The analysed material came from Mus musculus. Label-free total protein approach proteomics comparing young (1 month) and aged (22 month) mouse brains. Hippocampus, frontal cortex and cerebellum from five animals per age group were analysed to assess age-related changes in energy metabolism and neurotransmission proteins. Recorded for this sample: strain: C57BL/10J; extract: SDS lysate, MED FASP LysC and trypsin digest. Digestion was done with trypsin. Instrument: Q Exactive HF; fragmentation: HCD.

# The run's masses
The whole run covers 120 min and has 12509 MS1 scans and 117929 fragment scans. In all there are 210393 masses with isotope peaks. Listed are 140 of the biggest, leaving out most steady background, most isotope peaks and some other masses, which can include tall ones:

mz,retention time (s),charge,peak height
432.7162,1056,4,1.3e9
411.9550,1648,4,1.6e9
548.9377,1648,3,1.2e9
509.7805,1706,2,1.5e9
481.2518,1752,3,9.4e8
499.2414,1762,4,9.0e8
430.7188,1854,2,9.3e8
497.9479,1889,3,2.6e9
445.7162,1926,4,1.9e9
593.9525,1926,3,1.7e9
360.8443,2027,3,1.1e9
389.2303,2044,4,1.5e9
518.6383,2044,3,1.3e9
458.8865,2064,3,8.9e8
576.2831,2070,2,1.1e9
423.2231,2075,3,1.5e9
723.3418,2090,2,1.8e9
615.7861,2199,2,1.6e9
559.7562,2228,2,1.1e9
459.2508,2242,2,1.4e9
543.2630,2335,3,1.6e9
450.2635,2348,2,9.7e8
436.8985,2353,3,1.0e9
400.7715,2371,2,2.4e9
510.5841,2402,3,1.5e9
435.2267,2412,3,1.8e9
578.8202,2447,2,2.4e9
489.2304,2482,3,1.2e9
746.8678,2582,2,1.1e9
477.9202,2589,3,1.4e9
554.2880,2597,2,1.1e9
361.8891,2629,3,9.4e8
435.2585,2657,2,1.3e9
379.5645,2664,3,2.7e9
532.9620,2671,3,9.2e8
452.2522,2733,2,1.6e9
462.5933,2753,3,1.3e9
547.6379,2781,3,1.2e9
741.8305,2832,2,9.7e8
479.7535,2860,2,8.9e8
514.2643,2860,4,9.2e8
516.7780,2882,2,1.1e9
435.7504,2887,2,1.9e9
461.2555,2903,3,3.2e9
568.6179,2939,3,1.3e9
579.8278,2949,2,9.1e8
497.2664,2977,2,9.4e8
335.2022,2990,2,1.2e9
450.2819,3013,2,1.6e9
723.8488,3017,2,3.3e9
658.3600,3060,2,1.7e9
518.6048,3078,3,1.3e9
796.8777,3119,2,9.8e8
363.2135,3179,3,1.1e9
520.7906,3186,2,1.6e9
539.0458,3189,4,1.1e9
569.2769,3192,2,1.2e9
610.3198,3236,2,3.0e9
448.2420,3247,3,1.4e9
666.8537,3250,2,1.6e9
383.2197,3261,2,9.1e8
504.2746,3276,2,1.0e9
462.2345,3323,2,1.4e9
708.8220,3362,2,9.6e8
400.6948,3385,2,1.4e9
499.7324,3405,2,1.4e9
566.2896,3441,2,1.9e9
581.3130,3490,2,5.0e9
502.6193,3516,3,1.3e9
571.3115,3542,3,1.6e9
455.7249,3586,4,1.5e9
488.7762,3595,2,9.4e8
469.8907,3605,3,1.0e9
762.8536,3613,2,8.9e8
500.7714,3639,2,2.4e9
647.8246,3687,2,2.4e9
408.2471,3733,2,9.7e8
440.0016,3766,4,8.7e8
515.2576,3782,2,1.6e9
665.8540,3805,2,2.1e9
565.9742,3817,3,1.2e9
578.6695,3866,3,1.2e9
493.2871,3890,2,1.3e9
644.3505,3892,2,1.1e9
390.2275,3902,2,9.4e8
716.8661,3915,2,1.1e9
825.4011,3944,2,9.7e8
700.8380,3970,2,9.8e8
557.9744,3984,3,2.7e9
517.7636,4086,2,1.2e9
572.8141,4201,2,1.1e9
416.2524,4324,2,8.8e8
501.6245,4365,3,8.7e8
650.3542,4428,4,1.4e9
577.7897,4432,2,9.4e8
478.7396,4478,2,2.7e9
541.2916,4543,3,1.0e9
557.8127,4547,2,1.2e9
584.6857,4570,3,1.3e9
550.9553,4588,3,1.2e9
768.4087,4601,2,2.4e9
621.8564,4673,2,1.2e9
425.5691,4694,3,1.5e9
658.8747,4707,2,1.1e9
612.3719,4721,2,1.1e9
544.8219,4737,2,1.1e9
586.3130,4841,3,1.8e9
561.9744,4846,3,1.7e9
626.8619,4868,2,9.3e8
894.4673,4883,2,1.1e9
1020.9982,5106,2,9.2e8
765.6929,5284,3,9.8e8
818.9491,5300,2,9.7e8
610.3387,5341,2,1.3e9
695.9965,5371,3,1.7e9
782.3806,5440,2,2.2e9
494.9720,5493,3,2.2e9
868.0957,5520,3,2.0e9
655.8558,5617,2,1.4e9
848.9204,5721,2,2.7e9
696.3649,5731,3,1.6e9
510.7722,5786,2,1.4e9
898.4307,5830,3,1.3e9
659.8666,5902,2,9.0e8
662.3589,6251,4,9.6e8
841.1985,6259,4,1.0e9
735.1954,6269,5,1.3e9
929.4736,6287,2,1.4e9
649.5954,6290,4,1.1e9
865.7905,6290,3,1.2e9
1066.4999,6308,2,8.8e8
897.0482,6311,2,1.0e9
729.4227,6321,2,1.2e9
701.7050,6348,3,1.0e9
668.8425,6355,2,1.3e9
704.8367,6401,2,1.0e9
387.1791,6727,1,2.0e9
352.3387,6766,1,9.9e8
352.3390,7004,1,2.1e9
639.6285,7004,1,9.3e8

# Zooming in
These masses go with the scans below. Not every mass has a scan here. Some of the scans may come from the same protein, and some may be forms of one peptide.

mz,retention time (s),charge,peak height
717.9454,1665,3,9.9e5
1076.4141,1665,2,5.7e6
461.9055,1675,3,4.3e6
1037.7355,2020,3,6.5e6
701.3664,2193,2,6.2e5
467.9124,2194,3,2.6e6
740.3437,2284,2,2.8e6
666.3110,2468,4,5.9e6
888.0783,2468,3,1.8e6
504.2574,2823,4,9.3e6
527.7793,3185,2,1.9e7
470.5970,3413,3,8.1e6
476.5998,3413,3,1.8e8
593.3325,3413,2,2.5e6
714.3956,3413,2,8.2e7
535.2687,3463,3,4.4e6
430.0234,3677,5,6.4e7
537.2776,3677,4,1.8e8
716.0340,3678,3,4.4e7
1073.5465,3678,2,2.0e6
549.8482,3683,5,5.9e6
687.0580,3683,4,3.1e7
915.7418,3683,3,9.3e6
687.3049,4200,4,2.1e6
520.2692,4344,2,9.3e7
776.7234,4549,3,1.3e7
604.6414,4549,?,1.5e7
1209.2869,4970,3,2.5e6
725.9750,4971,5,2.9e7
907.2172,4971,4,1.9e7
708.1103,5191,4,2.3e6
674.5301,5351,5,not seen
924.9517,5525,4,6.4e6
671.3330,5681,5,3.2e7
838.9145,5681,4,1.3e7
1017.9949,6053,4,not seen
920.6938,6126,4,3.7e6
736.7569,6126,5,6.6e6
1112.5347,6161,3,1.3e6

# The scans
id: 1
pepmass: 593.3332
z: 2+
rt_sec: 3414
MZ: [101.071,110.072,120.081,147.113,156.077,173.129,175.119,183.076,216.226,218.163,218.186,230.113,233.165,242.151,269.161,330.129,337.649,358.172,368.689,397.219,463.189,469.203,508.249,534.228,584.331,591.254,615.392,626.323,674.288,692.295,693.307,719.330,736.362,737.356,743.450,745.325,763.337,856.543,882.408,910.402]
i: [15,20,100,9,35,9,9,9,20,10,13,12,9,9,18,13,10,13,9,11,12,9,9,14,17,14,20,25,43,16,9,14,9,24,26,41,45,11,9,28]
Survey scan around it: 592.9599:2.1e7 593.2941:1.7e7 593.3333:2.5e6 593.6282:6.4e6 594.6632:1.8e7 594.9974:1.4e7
Potential peptides:
#1 EAEIQALRQK | 75%
Peaks accounted for:
101.071 immonium Q
147.113 y1
183.076 b2-H2O
330.129 b3
584.331 precursor-H2O++
615.392 y5
743.450 y6

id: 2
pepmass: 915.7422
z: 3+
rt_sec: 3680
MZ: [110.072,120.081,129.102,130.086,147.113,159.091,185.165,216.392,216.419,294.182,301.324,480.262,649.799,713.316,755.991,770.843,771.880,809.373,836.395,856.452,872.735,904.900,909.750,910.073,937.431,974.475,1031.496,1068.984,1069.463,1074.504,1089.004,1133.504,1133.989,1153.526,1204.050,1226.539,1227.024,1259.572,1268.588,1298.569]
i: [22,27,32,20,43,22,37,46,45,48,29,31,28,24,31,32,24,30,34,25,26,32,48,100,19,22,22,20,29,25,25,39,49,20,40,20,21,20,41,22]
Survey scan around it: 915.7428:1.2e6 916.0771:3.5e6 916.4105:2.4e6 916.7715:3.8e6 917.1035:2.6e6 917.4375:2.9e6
Potential peptides:
#1 EIRSQLECHSDQNMHQAEEWFK | 90%
Peaks accounted for:
110.072 immonium H
120.081 immonium F
129.102 y1-H2O
130.086 y1-NH3
147.113 y1
159.091 immonium W
294.182 y2
480.262 y3
649.799 b11++
770.843 b13++
809.373 y6
856.452 b7
872.735 y21+++
904.900 b15++
909.750 precursor-H2O+++
910.073 precursor-NH3+++
937.431 y7
1068.984 b18++
1074.504 y8
1133.504 b19++
1226.539 b20++
1298.569 b11

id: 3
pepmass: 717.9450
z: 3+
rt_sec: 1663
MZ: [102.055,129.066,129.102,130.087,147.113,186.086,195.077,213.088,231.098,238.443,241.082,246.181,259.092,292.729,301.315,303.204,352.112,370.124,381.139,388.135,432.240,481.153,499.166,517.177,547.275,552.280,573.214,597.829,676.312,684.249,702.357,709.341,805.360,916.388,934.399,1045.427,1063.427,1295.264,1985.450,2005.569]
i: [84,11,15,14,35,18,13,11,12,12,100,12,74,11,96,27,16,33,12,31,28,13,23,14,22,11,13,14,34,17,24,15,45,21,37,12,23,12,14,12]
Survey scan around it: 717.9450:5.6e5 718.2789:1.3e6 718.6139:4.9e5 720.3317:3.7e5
Potential peptides:
#1 EEEEEGQEEEEEEDEGVK | 99%
Peaks accounted for:
102.055 a1
129.102 y1-H2O
130.087 y1-NH3
147.113 y1
186.086 internal-GQ
231.098 a2
241.082 b2-H2O
246.181 y2
259.092 b2
303.204 y3
370.124 b3-H2O
388.135 b3
432.240 y4
499.166 b4-H2O
517.177 b4
547.275 y5
676.312 y6
805.360 y7
916.388 y8-H2O
934.399 y8
1045.427 y9-H2O
1063.427 y9

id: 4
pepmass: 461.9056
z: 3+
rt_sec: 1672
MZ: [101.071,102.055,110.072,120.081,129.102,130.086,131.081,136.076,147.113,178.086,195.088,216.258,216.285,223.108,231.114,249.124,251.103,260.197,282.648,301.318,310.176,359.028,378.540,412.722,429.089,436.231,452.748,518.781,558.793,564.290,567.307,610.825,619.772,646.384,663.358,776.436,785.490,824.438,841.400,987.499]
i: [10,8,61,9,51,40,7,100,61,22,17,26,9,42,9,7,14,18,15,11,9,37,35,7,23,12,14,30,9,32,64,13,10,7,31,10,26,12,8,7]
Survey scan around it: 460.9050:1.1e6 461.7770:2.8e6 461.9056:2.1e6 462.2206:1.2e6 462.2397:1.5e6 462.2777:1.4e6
Potential peptides:
#1 YSPGQLRGSQYK | 90%
Peaks accounted for:
101.071 immonium Q
129.102 y1-H2O
130.086 y1-NH3
136.076 immonium Y
147.113 y1
223.108 a2
251.103 b2
310.176 y2
378.540 y10+++
518.781 y9++
558.793 y10-NH3++
567.307 y10++
610.825 y11++
Probable second peptide in the scan: HGIQQVLK [z=2] - b2 195.088, y2 260.197, b4 436.231, b5 564.290, b6 663.358, y7 785.490

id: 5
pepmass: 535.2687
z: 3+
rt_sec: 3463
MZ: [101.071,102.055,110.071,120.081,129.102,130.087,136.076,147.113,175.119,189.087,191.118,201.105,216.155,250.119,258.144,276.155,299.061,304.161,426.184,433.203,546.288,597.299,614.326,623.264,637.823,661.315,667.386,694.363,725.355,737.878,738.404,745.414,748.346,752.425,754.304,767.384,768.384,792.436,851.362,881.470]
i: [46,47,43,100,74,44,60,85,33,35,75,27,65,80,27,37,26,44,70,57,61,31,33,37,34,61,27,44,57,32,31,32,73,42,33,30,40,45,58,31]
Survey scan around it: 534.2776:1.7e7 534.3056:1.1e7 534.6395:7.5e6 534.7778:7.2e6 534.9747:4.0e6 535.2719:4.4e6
Potential peptides:
#1 ESLERQLSDIEER | 99%
Peaks accounted for:
101.071 immonium Q
102.055 a1
175.119 y1
189.087 a2
304.161 y2
433.203 y3
546.288 y4
597.299 b5-H2O
637.823 y10++
661.315 y5
694.363 y11++
725.355 b6-H2O
737.878 y12++
748.346 y6

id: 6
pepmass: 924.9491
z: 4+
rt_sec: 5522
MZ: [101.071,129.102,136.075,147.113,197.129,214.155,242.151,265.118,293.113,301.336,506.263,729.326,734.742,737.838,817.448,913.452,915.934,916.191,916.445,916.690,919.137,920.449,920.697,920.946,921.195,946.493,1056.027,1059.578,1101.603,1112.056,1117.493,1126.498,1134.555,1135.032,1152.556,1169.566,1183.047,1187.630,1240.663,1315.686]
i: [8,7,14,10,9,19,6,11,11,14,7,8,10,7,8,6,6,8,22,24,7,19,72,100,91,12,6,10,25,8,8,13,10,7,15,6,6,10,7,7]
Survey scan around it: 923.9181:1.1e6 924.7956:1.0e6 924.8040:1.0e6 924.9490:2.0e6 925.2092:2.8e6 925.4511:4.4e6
Potential peptides:
#1 QLSDIEERHNHDLSSYQDTIQQLENELRGTK | 90%
Peaks accounted for:
101.071 a1
129.102 y1-H2O
136.075 immonium Y
147.113 y1
214.155 a2
242.151 b2
729.326 b12-NH3++
737.838 b12++
817.448 y7
920.449 precursor-H2O++++
920.697 precursor-NH3++++
920.946 precursor-NH3++++ isotope
921.195 precursor-NH3++++ 2nd isotope
946.493 y8
1059.578 y9
1112.056 y19++
1126.498 b19-NH3++
1135.032 b19++
1152.556 y29+++
1169.566 y20++
1183.047 b20-NH3++
1187.630 y10
1315.686 y11

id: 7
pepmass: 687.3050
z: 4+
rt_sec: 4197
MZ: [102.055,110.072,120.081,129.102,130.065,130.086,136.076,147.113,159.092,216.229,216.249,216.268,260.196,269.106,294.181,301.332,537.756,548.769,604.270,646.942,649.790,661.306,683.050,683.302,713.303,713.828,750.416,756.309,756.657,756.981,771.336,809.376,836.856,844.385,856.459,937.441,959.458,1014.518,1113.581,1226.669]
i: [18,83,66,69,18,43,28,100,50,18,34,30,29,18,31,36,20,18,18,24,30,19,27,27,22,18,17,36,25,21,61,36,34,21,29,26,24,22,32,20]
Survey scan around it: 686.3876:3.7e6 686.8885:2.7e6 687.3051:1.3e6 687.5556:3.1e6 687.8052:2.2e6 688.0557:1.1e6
Relative to scan 2, the neutral mass is about 0.99 Da heavier. Recurring here: that scan's b7, b11++, y1, y2, y6 and y7. Moved by the same mass, divided by the ion's charge: that scan's b13++ to 771.336.
Potential peptides:
#1 EIRSQLECHSDQN[+0.9840]MHQAEEWFK | 95%
Peaks accounted for:
102.055 a1
110.072 immonium H
120.081 immonium F
129.102 y1-H2O
130.086 y1-NH3
147.113 y1
159.092 immonium W
269.106 internal-MH
294.181 y2
537.756 y8++
548.769 b9++
649.790 b11++
683.050 precursor-NH3++++
683.302 precursor-NH3++++ isotope
713.303 b18+++
713.828 b12++
756.309 b19+++
771.336 b13++
809.376 y6
836.856 b14++
856.459 b7
937.441 y7
959.458 b8

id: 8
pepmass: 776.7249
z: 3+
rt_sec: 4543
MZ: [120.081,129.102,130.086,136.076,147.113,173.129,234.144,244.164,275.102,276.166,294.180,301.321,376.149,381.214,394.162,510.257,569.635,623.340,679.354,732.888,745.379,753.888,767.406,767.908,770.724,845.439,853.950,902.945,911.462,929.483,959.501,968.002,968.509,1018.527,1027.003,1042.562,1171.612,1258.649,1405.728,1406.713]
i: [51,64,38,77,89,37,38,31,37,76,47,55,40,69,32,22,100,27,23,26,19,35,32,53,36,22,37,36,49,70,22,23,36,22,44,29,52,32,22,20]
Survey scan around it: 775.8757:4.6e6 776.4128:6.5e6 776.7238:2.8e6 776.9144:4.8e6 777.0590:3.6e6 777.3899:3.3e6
Potential peptides:
#1 [+42.0106]-SYTLDSLGNPSAYRRVTETR | 90%
Peaks accounted for:
136.076 immonium Y
275.102 b2-H2O
276.166 y2
376.149 b3-H2O
381.214 y6++
394.162 b3
679.354 y18+++
745.379 y13-NH3++
753.888 y13++
770.724 precursor-H2O+++
845.439 y15-NH3++
853.950 y15++
902.945 b16-H2O++
911.462 y16++
959.501 y17-NH3++
968.002 y17++
968.509 y17++ isotope
1018.527 y18++
1027.003 b18++

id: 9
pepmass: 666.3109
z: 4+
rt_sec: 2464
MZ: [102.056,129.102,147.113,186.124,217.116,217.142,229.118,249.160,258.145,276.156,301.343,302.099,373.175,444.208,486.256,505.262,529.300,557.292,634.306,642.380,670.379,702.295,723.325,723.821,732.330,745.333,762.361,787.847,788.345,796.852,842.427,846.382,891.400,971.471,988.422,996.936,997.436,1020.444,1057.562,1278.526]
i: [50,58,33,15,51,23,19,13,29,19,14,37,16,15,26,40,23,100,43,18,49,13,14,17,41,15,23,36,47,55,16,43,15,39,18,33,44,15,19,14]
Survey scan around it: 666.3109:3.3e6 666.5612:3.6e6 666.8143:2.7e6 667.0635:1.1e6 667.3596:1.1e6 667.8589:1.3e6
Potential peptides:
#1 KEDIAIN[+0.9840]GEVEGKEEEEQETQEK | 95%
Peaks accounted for:
102.056 immonium E
129.102 y1-H2O
147.113 y1
186.124 internal-GK
229.118 internal-DI
258.145 b2
276.156 y2
302.099 internal-N[+0.9840]GE
373.175 b3
444.208 internal-EGKE
486.256 b4
505.262 y4
529.300 a5
557.292 b5
634.306 y5
642.380 a6
670.379 b6
723.325 y12-H2O++
723.821 y12-NH3++
732.330 y12++
745.333 y6-NH3
762.361 y6
787.847 y13-H2O++
788.345 y13-NH3++
796.852 y13++
842.427 b8
846.382 y14++
891.400 y7
971.471 b9
988.422 y17-NH3++
996.936 y17++
997.436 y17++ isotope
1020.444 y8
1278.526 y10

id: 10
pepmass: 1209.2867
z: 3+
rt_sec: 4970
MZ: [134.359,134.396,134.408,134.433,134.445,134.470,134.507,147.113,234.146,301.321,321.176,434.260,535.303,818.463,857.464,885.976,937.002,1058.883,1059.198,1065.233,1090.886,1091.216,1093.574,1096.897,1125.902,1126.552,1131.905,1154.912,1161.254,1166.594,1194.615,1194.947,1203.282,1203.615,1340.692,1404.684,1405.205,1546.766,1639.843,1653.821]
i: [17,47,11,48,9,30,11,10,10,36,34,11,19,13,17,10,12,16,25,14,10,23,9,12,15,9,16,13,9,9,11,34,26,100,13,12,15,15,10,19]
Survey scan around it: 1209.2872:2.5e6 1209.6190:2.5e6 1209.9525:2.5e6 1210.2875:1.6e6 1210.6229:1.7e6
Potential peptides:
#1 LLEGEETRFSTFSGSITGPLYTHRQPSVTISSK | 90%
Peaks accounted for:
147.113 y1
234.146 y2
321.176 y3
434.260 y4
535.303 y5
818.463 y8
857.464 y15++
885.976 y16++
1090.886 y30+++
1091.216 y30+++ isotope
1203.282 precursor-H2O+++
1203.615 precursor-NH3+++
1340.692 b24++
1404.684 b25++

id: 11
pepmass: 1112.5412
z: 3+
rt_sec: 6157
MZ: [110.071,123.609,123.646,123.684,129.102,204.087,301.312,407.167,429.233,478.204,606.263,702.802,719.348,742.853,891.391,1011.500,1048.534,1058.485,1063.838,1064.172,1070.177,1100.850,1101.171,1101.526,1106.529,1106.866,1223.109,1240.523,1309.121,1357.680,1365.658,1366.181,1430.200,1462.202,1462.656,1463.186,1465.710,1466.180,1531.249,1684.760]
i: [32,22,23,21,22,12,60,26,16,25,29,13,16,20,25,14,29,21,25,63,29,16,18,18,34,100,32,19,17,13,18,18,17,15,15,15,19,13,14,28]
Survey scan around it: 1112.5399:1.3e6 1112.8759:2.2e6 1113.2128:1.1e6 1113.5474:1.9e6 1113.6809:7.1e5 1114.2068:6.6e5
Potential peptides:
#1 [-17.0265]-QASHAQLGDAYDQEIRELRATLEMVNHEK | 90%
Peaks accounted for:
110.071 immonium H
129.102 y1-H2O
204.087 b4++
407.167 b4
478.204 b5
606.263 b6
719.348 b7
891.391 b9
1048.534 y17++
1106.529 precursor-H2O+++
1106.866 precursor-NH3+++
1223.109 y20++
1240.523 b12
1309.121 y22++
1365.658 y23++
1462.202 b26++

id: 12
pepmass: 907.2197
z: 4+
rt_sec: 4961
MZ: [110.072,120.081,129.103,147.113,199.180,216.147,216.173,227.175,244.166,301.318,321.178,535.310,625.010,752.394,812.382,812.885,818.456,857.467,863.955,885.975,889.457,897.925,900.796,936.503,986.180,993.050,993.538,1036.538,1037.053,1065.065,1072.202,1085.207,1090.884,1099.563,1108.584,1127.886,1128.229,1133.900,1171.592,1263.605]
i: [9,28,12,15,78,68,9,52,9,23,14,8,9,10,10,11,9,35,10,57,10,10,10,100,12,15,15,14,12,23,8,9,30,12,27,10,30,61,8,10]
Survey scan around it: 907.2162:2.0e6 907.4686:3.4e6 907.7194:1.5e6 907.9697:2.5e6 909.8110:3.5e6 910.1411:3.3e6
The same neutral mass as scan 10, at another charge and at about the same time. Shared peaks include scan 10's y1, y3, y5, y8, y15++, y16++ and y30+++.
Potential peptides:
#1 LLEGEETRFSTFSGSITGPLYTHRQPSVTISSK | 90%
Peaks accounted for:
110.072 immonium H
120.081 immonium F
129.103 y1-H2O
147.113 y1
199.180 a2
227.175 b2
321.178 y3
535.310 y5
752.394 y13++
812.382 b15-H2O++
812.885 b15-NH3++
818.456 y8
857.467 y15++
885.975 y16++
936.503 y17++
993.050 y18++
1065.065 y20++
1090.884 y30+++
1099.563 y21-H2O++
1108.584 y21++
1133.900 y31+++
1171.592 y32+++
1263.605 b11

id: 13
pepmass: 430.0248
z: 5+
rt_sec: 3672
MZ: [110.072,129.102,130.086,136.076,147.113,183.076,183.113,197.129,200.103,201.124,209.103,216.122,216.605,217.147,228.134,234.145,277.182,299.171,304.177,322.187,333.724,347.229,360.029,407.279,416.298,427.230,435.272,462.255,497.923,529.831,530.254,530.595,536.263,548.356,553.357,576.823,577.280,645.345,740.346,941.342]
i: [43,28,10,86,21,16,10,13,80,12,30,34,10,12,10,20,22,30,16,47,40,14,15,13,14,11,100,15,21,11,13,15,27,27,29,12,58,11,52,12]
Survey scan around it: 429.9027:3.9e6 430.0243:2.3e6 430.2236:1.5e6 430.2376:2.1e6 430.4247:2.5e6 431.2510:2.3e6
Potential peptides:
#1 AQVQLDSDHLEEDIHRLK | 99%
Peaks accounted for:
110.072 immonium H
129.102 y1-H2O
130.086 y1-NH3
147.113 y1
183.076 b2-NH3
200.103 b2
277.182 y4++
299.171 b3
304.177 y7+++
333.724 y5++
416.298 y3
427.230 b4
497.923 y12+++
536.263 y13+++
553.357 y4
576.823 y9++
645.345 y10++

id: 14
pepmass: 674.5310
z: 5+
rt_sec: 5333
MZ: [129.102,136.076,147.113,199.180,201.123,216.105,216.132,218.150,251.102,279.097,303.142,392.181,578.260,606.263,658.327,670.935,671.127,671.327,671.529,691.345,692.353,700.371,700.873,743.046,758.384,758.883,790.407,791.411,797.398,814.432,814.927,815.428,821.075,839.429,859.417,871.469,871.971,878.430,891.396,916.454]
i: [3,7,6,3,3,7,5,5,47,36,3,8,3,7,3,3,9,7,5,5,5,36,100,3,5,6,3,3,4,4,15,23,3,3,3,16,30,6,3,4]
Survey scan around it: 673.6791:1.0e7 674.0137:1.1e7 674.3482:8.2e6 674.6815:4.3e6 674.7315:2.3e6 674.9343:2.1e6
Potential peptides:
#1 QASHAQLGDAYDQEIRELRATLEM[+15.9949]VNHEK | 90%
Peaks accounted for:
129.102 y1-H2O
136.076 immonium Y
147.113 y1
303.142 b6-H2O++
606.263 b6-NH3
670.935 precursor-H2O^5
671.127 precursor-NH3^5
671.327 precursor-NH3^5 isotope
671.529 precursor-NH3^5 2nd isotope
743.046 y18+++
797.398 y19+++
821.075 y20+++
859.417 y21+++
871.469 y14++
871.971 y14++ isotope
878.430 y22+++
891.396 b9-NH3

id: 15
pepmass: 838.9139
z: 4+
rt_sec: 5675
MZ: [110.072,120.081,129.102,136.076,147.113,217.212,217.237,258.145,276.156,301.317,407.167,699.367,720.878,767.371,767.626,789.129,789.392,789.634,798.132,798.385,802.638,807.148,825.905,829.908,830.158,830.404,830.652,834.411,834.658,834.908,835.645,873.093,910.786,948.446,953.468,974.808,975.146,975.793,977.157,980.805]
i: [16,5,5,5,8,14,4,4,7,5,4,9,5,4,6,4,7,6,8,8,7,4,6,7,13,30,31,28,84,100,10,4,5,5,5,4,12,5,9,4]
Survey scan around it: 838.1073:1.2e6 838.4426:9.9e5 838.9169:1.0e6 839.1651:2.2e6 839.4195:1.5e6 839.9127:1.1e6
Potential peptides:
#1 QASHAQLGDAYDQEIRELRATLEMVNHEK | 90%
Peaks accounted for:
110.072 immonium H
129.102 y1-H2O
136.076 immonium Y
147.113 y1
258.145 y2-H2O
276.156 y2
407.167 b4-NH3
699.367 y17+++
720.878 y12++
834.411 precursor-H2O++++
834.658 precursor-NH3++++
834.908 precursor-NH3++++ isotope
873.093 y22+++
910.786 y23+++
948.446 b17-NH3++
953.468 y24+++
977.157 y25+++
980.805 b26+++

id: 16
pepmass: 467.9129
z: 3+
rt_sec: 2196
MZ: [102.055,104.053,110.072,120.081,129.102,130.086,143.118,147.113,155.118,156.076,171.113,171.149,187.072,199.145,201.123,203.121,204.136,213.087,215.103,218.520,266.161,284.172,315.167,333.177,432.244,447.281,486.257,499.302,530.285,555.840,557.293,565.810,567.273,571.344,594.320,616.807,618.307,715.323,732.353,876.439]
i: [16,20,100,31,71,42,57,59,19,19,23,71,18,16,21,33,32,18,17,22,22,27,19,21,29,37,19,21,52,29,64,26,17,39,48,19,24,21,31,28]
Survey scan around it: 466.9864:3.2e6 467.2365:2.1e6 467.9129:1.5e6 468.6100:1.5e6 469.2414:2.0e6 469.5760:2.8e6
Compared with scan 9, the neutral mass is about 1260.50 Da lighter. The peaks in common include scan 9's b4, b5 and y1.
Potential peptides:
#1 KEDIAINGEVEGK | 99%
Peaks accounted for:
102.055 immonium E
129.102 y1-H2O
130.086 y1-NH3
147.113 y1
204.136 y2
315.167 y3-H2O
333.177 y3
432.244 y4
486.257 b4
557.293 b5
618.307 y6
715.323 y7-NH3
732.353 y7

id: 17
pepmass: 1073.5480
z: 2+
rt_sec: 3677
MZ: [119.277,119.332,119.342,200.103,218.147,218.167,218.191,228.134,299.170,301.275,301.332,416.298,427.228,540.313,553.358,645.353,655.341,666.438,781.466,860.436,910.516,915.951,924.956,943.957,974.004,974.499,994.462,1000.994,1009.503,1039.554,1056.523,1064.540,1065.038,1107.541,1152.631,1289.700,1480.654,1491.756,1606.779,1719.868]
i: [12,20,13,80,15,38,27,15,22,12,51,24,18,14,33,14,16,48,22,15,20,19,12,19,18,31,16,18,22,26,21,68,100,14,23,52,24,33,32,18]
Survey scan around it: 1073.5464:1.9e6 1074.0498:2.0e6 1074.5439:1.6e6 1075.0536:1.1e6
Same neutral mass as scan 13, in a different charge state and at about the same time. Shared peaks include that scan's b2, b3, b4, y3, y4 and y10++.
Potential peptides:
#1 AQVQLDSDHLEEDIHRLK | 99%
Peaks accounted for:
200.103 b2
228.134 internal-QV
299.170 b3
416.298 y3
427.228 b4
540.313 b5
553.358 y4
645.353 y10++
655.341 b6
666.438 y5
781.466 y6
860.436 y14++
910.516 y7
915.951 y15-NH3++
943.957 b16++
974.004 y16++
974.499 y16++ isotope
994.462 b9
1039.554 y8
1064.540 precursor-H2O++
1065.038 precursor-NH3++
1107.541 b10
1152.631 y9
1289.700 y10
1480.654 b13
1491.756 y12
1606.779 y13
1719.868 y14

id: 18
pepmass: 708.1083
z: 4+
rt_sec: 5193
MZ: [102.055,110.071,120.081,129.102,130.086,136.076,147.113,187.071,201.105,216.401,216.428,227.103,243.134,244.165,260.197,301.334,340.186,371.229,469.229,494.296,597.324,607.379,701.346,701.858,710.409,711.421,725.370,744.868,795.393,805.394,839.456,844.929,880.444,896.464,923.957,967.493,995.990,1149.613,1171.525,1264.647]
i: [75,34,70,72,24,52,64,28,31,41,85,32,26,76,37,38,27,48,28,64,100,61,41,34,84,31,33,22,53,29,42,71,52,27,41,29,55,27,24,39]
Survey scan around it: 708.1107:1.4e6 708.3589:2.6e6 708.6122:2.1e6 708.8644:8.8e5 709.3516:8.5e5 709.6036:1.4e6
Potential peptides: not identified

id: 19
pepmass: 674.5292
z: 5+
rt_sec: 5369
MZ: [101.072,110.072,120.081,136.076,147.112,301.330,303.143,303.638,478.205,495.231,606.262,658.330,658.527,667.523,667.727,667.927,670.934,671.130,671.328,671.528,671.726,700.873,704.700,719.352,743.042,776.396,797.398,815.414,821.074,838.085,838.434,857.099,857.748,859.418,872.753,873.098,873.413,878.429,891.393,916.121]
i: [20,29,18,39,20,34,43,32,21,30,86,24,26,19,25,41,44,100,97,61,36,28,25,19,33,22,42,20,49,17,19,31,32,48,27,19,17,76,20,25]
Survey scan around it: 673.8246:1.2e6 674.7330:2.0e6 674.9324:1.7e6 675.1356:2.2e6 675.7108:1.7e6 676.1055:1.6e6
Same precursor as scan 14. Shared peaks include that scan's y1, y18+++, y19+++, y20+++, y21+++ and y22+++.
Potential peptides:
#1 QASHAQLGDAYDQEIRELRATLEM[+15.9949]VNHEK | 90%
Peaks accounted for:
101.072 a1
110.072 immonium H
136.076 immonium Y
147.112 y1
303.143 b6-H2O++
303.638 b6-NH3++
478.205 b5-NH3
495.231 b5
606.262 b6-NH3
670.934 precursor-H2O^5
671.130 precursor-NH3^5
671.328 precursor-NH3^5 isotope
671.528 precursor-NH3^5 2nd isotope
671.726 precursor-NH3^5 3rd isotope
704.700 y17+++
719.352 b7-NH3
743.042 y18+++
797.398 y19+++
821.074 y20+++
859.418 y21+++
878.429 y22+++
891.393 b9-NH3
916.121 y23+++

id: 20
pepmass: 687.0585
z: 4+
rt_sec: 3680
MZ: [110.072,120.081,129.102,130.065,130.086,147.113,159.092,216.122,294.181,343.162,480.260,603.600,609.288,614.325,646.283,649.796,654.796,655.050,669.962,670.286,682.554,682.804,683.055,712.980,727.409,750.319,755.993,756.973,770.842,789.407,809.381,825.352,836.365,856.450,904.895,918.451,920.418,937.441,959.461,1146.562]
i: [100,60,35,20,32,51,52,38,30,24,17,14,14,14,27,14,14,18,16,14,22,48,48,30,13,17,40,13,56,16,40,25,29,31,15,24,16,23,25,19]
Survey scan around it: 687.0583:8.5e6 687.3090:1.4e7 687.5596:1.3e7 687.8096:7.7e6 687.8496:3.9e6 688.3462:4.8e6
Same neutral mass as scan 2, at another charge and at about the same time. The peaks in common include that scan's b11++, b13++, b15++, y1, y2, y3, y6 and y7.
Potential peptides:
#1 EIRSQLECHSDQNMHQAEEWFK | 99%
Peaks accounted for:
110.072 immonium H
120.081 immonium F
129.102 y1-H2O
130.086 y1-NH3
147.113 y1
159.092 immonium W
294.181 y2
480.260 y3
603.600 b15+++
614.325 b5
646.283 b16+++
649.796 b11++
654.796 y21++++
655.050 y21++++ isotope
669.962 b17+++
682.554 precursor-H2O++++
682.804 precursor-NH3++++
683.055 precursor-NH3++++ isotope
712.980 b18+++
727.409 b6
755.993 b19+++
770.842 b13++
809.381 y6
825.352 y13++
836.365 b14++
856.450 b7
904.895 b15++
920.418 y7-NH3
937.441 y7
959.461 b8

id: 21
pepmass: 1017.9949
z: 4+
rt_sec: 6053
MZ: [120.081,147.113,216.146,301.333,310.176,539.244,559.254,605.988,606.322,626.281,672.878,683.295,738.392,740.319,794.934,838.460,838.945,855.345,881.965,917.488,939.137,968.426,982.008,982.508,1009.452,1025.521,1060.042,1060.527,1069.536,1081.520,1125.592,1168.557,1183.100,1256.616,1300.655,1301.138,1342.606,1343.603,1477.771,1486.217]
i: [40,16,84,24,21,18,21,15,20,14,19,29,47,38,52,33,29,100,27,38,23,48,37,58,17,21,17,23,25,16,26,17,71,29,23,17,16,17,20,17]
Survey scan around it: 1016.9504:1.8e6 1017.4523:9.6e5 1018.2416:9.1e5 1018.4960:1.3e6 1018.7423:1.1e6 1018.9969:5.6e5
Potential peptides:
#1 RSALAPRLAYSSAMLSSAESSLDFSQSSSLLN[+0.9840]GGSGGDYK | 99%
Peaks accounted for:
120.081 immonium F
147.113 y1
216.146 a2
310.176 y2
539.244 y5
626.281 y6
672.878 b13++
683.295 y7
738.392 b14++
740.319 y8
794.934 b15++
838.460 b16++
855.345 y9
881.965 b17++
917.488 b18++
968.426 y10
982.008 b19++
982.508 b19++ isotope
1025.521 b20++
1060.042 b21-H2O++
1060.527 b21-NH3++
1081.520 y11
1125.592 b22++
1168.557 y12
1183.100 b23++
1256.616 b24++
1342.606 y14
1343.603 y14 isotope
1486.217 b29-NH3++

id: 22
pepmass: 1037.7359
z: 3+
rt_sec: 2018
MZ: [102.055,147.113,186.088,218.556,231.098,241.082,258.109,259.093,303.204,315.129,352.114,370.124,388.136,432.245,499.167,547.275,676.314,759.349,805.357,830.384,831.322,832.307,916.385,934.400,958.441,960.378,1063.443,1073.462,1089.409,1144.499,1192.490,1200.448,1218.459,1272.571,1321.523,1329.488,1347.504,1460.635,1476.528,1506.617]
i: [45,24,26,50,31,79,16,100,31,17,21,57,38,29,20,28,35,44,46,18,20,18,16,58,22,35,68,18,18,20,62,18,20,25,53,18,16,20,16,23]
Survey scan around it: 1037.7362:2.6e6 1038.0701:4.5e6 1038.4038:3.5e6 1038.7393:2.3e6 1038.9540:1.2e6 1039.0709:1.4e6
Compared with scan 3, the neutral mass is about 959.37 Da heavier. Shared peaks include that scan's y1, y3, y4, y5, y6, y7, y8 and y9.
Potential peptides:
#1 EEEEEGEKEEEEEGQEEEEEEDEGVK | 99%
Peaks accounted for:
102.055 a1
147.113 y1
186.088 internal-GQ
231.098 a2
241.082 b2-H2O
258.109 internal-QE
259.093 b2
303.204 y3
315.129 internal-EGQ
370.124 b3-H2O
388.136 b3
432.245 y4
499.167 b4-H2O
547.275 y5
676.314 y6
805.357 y7
916.385 y8-H2O
934.400 y8
960.378 b8
1063.443 y9
1089.409 b9
1192.490 y10
1200.448 b10-H2O
1218.459 b10
1321.523 y11
1329.488 b11-H2O
1347.504 b11
1506.617 y13

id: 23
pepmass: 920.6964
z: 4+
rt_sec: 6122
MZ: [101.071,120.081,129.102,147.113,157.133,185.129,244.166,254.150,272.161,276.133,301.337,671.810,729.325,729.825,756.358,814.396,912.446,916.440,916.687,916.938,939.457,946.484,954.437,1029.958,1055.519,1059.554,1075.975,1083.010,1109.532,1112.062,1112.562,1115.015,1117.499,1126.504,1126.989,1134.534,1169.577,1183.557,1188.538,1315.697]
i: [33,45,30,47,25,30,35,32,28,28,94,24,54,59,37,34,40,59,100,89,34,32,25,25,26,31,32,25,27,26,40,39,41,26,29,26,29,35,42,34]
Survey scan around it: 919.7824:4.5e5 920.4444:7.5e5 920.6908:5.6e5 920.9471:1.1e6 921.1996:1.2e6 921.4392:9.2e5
Against scan 6, the neutral mass is about 17.01 Da lighter. Shared peaks include scan 6's y1, y8, y11, y19++ and y20++. Shifted by that mass, divided by the ion's charge: that scan's b12++ to 729.325, b19++ to 1126.504.
Potential peptides:
#1 [-17.0265]-QLSDIEERHNHDLSSYQDTIQQLENELRGTK | 90%
Peaks accounted for:
101.071 immonium Q
129.102 y1-H2O
147.113 y1
671.810 b11++
729.325 b12++
729.825 b12++ isotope
916.440 precursor-NH3++++
916.687 precursor-NH3++++ isotope
916.938 precursor-NH3++++ 2nd isotope
946.484 y8
954.437 b8
1055.519 y18++
1075.975 b18++
1112.062 y19++
1112.562 y19++ isotope
1117.499 b19-H2O++
1126.504 b19++
1169.577 y20++
1188.538 b10-NH3
1315.697 y11

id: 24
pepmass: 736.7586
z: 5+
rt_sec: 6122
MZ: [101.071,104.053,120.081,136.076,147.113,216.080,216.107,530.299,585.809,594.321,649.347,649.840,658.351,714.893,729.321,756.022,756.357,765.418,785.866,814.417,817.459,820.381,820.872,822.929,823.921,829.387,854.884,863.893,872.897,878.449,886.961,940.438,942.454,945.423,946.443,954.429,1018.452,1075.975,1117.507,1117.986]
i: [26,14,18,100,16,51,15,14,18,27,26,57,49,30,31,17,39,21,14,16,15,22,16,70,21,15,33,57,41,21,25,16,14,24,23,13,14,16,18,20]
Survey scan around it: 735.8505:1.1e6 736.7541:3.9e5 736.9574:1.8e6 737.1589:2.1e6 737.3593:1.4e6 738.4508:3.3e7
Same neutral mass as scan 23, in a different charge state and at about the same time. Recurring here: scan 23's b12++, b18++ and y1.
Potential peptides:
#1 [-17.0265]-QLSDIEERHNHDLSSYQDTIQQLENELRGTK | 90%
Peaks accounted for:
101.071 immonium Q
136.076 immonium Y
147.113 y1
585.809 y10-NH3++
594.321 y10++
649.347 y11-H2O++
649.840 y11-NH3++
658.351 y11++
714.893 y12++
729.321 b12++
765.418 y13++
785.866 b13++
814.417 y14-NH3++
817.459 y7
820.381 b14-H2O++
820.872 b14-NH3++
822.929 y14++
829.387 b14++
863.893 b15-H2O++
872.897 b15++
878.449 y15-NH3++
886.961 y15++
945.423 b16-H2O++
954.429 b16++
1018.452 b17++
1075.975 b18++
1117.986 b19-NH3++

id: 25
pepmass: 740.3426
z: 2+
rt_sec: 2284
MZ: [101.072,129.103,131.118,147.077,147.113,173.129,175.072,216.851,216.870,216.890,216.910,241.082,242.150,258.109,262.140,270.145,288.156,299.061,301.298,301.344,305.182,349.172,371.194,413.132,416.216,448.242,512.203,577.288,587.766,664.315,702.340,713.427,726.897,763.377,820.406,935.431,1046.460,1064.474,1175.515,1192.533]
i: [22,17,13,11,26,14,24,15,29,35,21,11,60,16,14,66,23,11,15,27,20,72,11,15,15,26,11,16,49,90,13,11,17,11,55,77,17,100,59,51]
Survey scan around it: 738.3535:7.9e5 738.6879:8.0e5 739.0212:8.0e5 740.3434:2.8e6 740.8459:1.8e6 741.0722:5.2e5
Potential peptides:
#1 SSIQEDGVSEVSDK | 99%
Peaks accounted for:
101.072 immonium Q
129.103 y1-H2O
147.077 a2
147.113 y1
175.072 b2
242.150 internal-IQ
258.109 internal-QE
262.140 y2
270.145 b3-H2O
288.156 b3
349.172 y3
371.194 internal-IQE
416.216 b4
448.242 y4
577.288 y5
587.766 y11-H2O++
664.315 y6
763.377 y7
820.406 y8
935.431 y9
1046.460 y10-H2O
1064.474 y10
1175.515 y11-NH3
1192.533 y11

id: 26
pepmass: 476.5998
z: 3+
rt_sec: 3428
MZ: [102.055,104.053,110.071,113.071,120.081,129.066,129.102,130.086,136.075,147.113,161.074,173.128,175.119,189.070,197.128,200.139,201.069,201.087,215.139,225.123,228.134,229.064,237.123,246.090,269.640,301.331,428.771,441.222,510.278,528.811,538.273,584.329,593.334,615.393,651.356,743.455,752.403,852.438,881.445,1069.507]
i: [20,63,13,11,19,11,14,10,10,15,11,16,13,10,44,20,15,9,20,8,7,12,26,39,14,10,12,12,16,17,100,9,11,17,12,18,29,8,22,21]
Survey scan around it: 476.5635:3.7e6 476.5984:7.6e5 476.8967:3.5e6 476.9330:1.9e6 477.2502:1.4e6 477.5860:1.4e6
Potential peptides:
#1 EIEAEIQALRQK | 99%
Peaks accounted for:
102.055 a1
129.102 y1-H2O
130.086 y1-NH3
147.113 y1
215.139 a2
225.123 b2-H2O
428.771 y7++
528.811 y9++
584.329 y10-H2O++
593.334 y10++
615.393 y5
743.455 y6
Probable second peptide in the scan: MNIGMETLPHER [z=3] - y1 175.119, b2 246.090, y3 441.222, y4 538.273, y5 651.356, y6 752.403, y7 881.445, y9 1069.507

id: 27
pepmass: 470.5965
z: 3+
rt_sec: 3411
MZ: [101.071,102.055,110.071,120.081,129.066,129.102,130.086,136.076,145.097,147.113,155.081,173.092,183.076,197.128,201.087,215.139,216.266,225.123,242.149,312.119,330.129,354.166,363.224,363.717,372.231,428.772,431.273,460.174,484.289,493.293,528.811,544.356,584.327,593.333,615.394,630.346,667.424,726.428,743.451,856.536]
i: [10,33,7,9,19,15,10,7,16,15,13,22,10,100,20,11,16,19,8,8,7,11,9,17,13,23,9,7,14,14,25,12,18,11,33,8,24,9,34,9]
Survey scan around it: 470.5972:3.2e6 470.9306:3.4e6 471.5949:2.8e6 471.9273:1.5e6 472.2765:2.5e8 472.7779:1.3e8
Compared with scan 26, this peptide measures about 18.01 Da lighter. The peaks in common include scan 26's y1, y5, y6, y7++ and y9++. Shifted by that mass, divided by the ion's charge: that scan's y10++ to 584.327.
Potential peptides:
#1 EIE[-18.0106]AEIQALRQK | 50%
#2 E[-18.0106]IEAEIQALRQK | 35%
The doubt is over which residue is modified.
Peaks accounted for (best match):
101.071 immonium Q
102.055 a1
129.102 y1-H2O
130.086 y1-NH3
147.113 y1
155.081 internal-E[-18.0106]A-CO
173.092 internal-AE-CO
183.076 internal-E[-18.0106]A
201.087 internal-AE
215.139 a2
225.123 b2-H2O
242.149 internal-IQ
312.119 internal-E[-18.0106]AE
354.166 b3
363.717 y6-NH3++
372.231 y6++
428.772 y7++
431.273 y3
484.289 y8-H2O++
493.293 y8++
528.811 y9++
544.356 y4
584.327 y10++
615.394 y5
726.428 y6-NH3
743.451 y6
856.536 y7

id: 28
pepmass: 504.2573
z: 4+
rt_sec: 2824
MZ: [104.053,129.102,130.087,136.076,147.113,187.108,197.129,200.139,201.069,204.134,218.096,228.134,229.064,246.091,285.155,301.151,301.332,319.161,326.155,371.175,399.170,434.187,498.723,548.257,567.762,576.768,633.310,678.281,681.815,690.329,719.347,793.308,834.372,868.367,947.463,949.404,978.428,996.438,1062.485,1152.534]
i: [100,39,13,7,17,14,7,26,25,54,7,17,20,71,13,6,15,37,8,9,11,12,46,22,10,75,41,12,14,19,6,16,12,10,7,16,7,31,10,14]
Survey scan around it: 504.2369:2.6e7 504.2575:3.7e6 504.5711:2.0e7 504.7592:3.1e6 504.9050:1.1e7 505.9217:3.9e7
Potential peptides:
#1 MRSIQESLGQSESLSPHK | 60%
#2 KAALQAAPESADDSPSQLSK | 5%
More than one sequence is compatible with the scan.
Peaks accounted for (best match):
104.053 immonium M
129.102 y1-H2O
130.087 y1-NH3
147.113 y1

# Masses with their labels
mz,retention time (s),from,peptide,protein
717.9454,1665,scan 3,EEEEEGQEEEEEEDEGVK,Nefm
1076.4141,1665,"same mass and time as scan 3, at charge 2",EEEEEGQEEEEEEDEGVK,Nefm
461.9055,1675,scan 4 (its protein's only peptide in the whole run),YSPGQLRGSQYK,Mxra7 (rests on one peptide)
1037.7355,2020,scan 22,EEEEEGEKEEEEEGQEEEEEEDEGVK,Nefm
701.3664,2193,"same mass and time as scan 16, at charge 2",KEDIAINGEVEGK,Nefm
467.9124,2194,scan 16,KEDIAINGEVEGK,Nefm
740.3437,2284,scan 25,SSIQEDGVSEVSDK,Trmt10c
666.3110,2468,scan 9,KEDIAIN[+0.9840]GEVEGKEEEEQETQEK,Nefm
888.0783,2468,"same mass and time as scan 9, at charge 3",KEDIAIN[+0.9840]GEVEGKEEEEQETQEK,Nefm
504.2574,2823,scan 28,MRSIQESLGQSESLSPHK (uncertain),"Chchd1, if the peptide is right"
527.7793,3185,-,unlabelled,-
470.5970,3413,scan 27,EIE[-18.0106]AEIQALRQK (site uncertain),Nefm
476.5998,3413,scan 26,EIEAEIQALRQK,Nefm
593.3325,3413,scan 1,EAEIQALRQK (uncertain),"Nefm, if the peptide is right"
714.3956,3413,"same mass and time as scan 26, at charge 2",EIEAEIQALRQK,Nefm
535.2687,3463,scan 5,ESLERQLSDIEER,Nefm
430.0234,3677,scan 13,AQVQLDSDHLEEDIHRLK,Nefm
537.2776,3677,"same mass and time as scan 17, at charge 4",AQVQLDSDHLEEDIHRLK,Nefm
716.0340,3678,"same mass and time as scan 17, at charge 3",AQVQLDSDHLEEDIHRLK,Nefm
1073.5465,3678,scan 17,AQVQLDSDHLEEDIHRLK,Nefm
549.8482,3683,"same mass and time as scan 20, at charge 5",EIRSQLECHSDQNMHQAEEWFK,Nefm
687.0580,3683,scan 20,EIRSQLECHSDQNMHQAEEWFK,Nefm
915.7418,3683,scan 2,EIRSQLECHSDQNMHQAEEWFK,Nefm
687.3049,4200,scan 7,EIRSQLECHSDQN[+0.9840]MHQAEEWFK,Nefm
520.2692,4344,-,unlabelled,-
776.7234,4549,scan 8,[+42.0106]-SYTLDSLGNPSAYRRVTETR,Nefm
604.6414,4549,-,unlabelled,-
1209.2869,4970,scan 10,LLEGEETRFSTFSGSITGPLYTHRQPSVTISSK,Nefm
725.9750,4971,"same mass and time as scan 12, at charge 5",LLEGEETRFSTFSGSITGPLYTHRQPSVTISSK,Nefm
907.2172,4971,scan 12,LLEGEETRFSTFSGSITGPLYTHRQPSVTISSK,Nefm
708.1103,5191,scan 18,unlabelled,-
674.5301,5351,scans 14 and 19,QASHAQLGDAYDQEIRELRATLEM[+15.9949]VNHEK,Nefm
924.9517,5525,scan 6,QLSDIEERHNHDLSSYQDTIQQLENELRGTK,Nefm
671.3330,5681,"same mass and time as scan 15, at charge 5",QASHAQLGDAYDQEIRELRATLEMVNHEK,Nefm
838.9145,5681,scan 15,QASHAQLGDAYDQEIRELRATLEMVNHEK,Nefm
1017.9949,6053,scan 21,RSALAPRLAYSSAMLSSAESSLDFSQSSSLLN[+0.9840]GGSGGDYK,Nefm
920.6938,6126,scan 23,[-17.0265]-QLSDIEERHNHDLSSYQDTIQQLENELRGTK,Nefm
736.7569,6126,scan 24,[-17.0265]-QLSDIEERHNHDLSSYQDTIQQLENELRGTK,Nefm
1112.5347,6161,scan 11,[-17.0265]-QASHAQLGDAYDQEIRELRATLEMVNHEK,Nefm

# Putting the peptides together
- Scans 2, 3, 5, 6, 7, 8, 9, 10, 11, 12, 13, 14, 15, 16, 17, 19, 20, 21, 22, 23, 24, 26 and 27: 13 peptides of Neurofilament medium polypeptide (Nefm, P08553). These scans cover residues 2-21, 54-93, 126-184, 270-291, 337-372, 402-434, 511-536 and 729-751 of its 848 residues. Scan 1 may belong here too.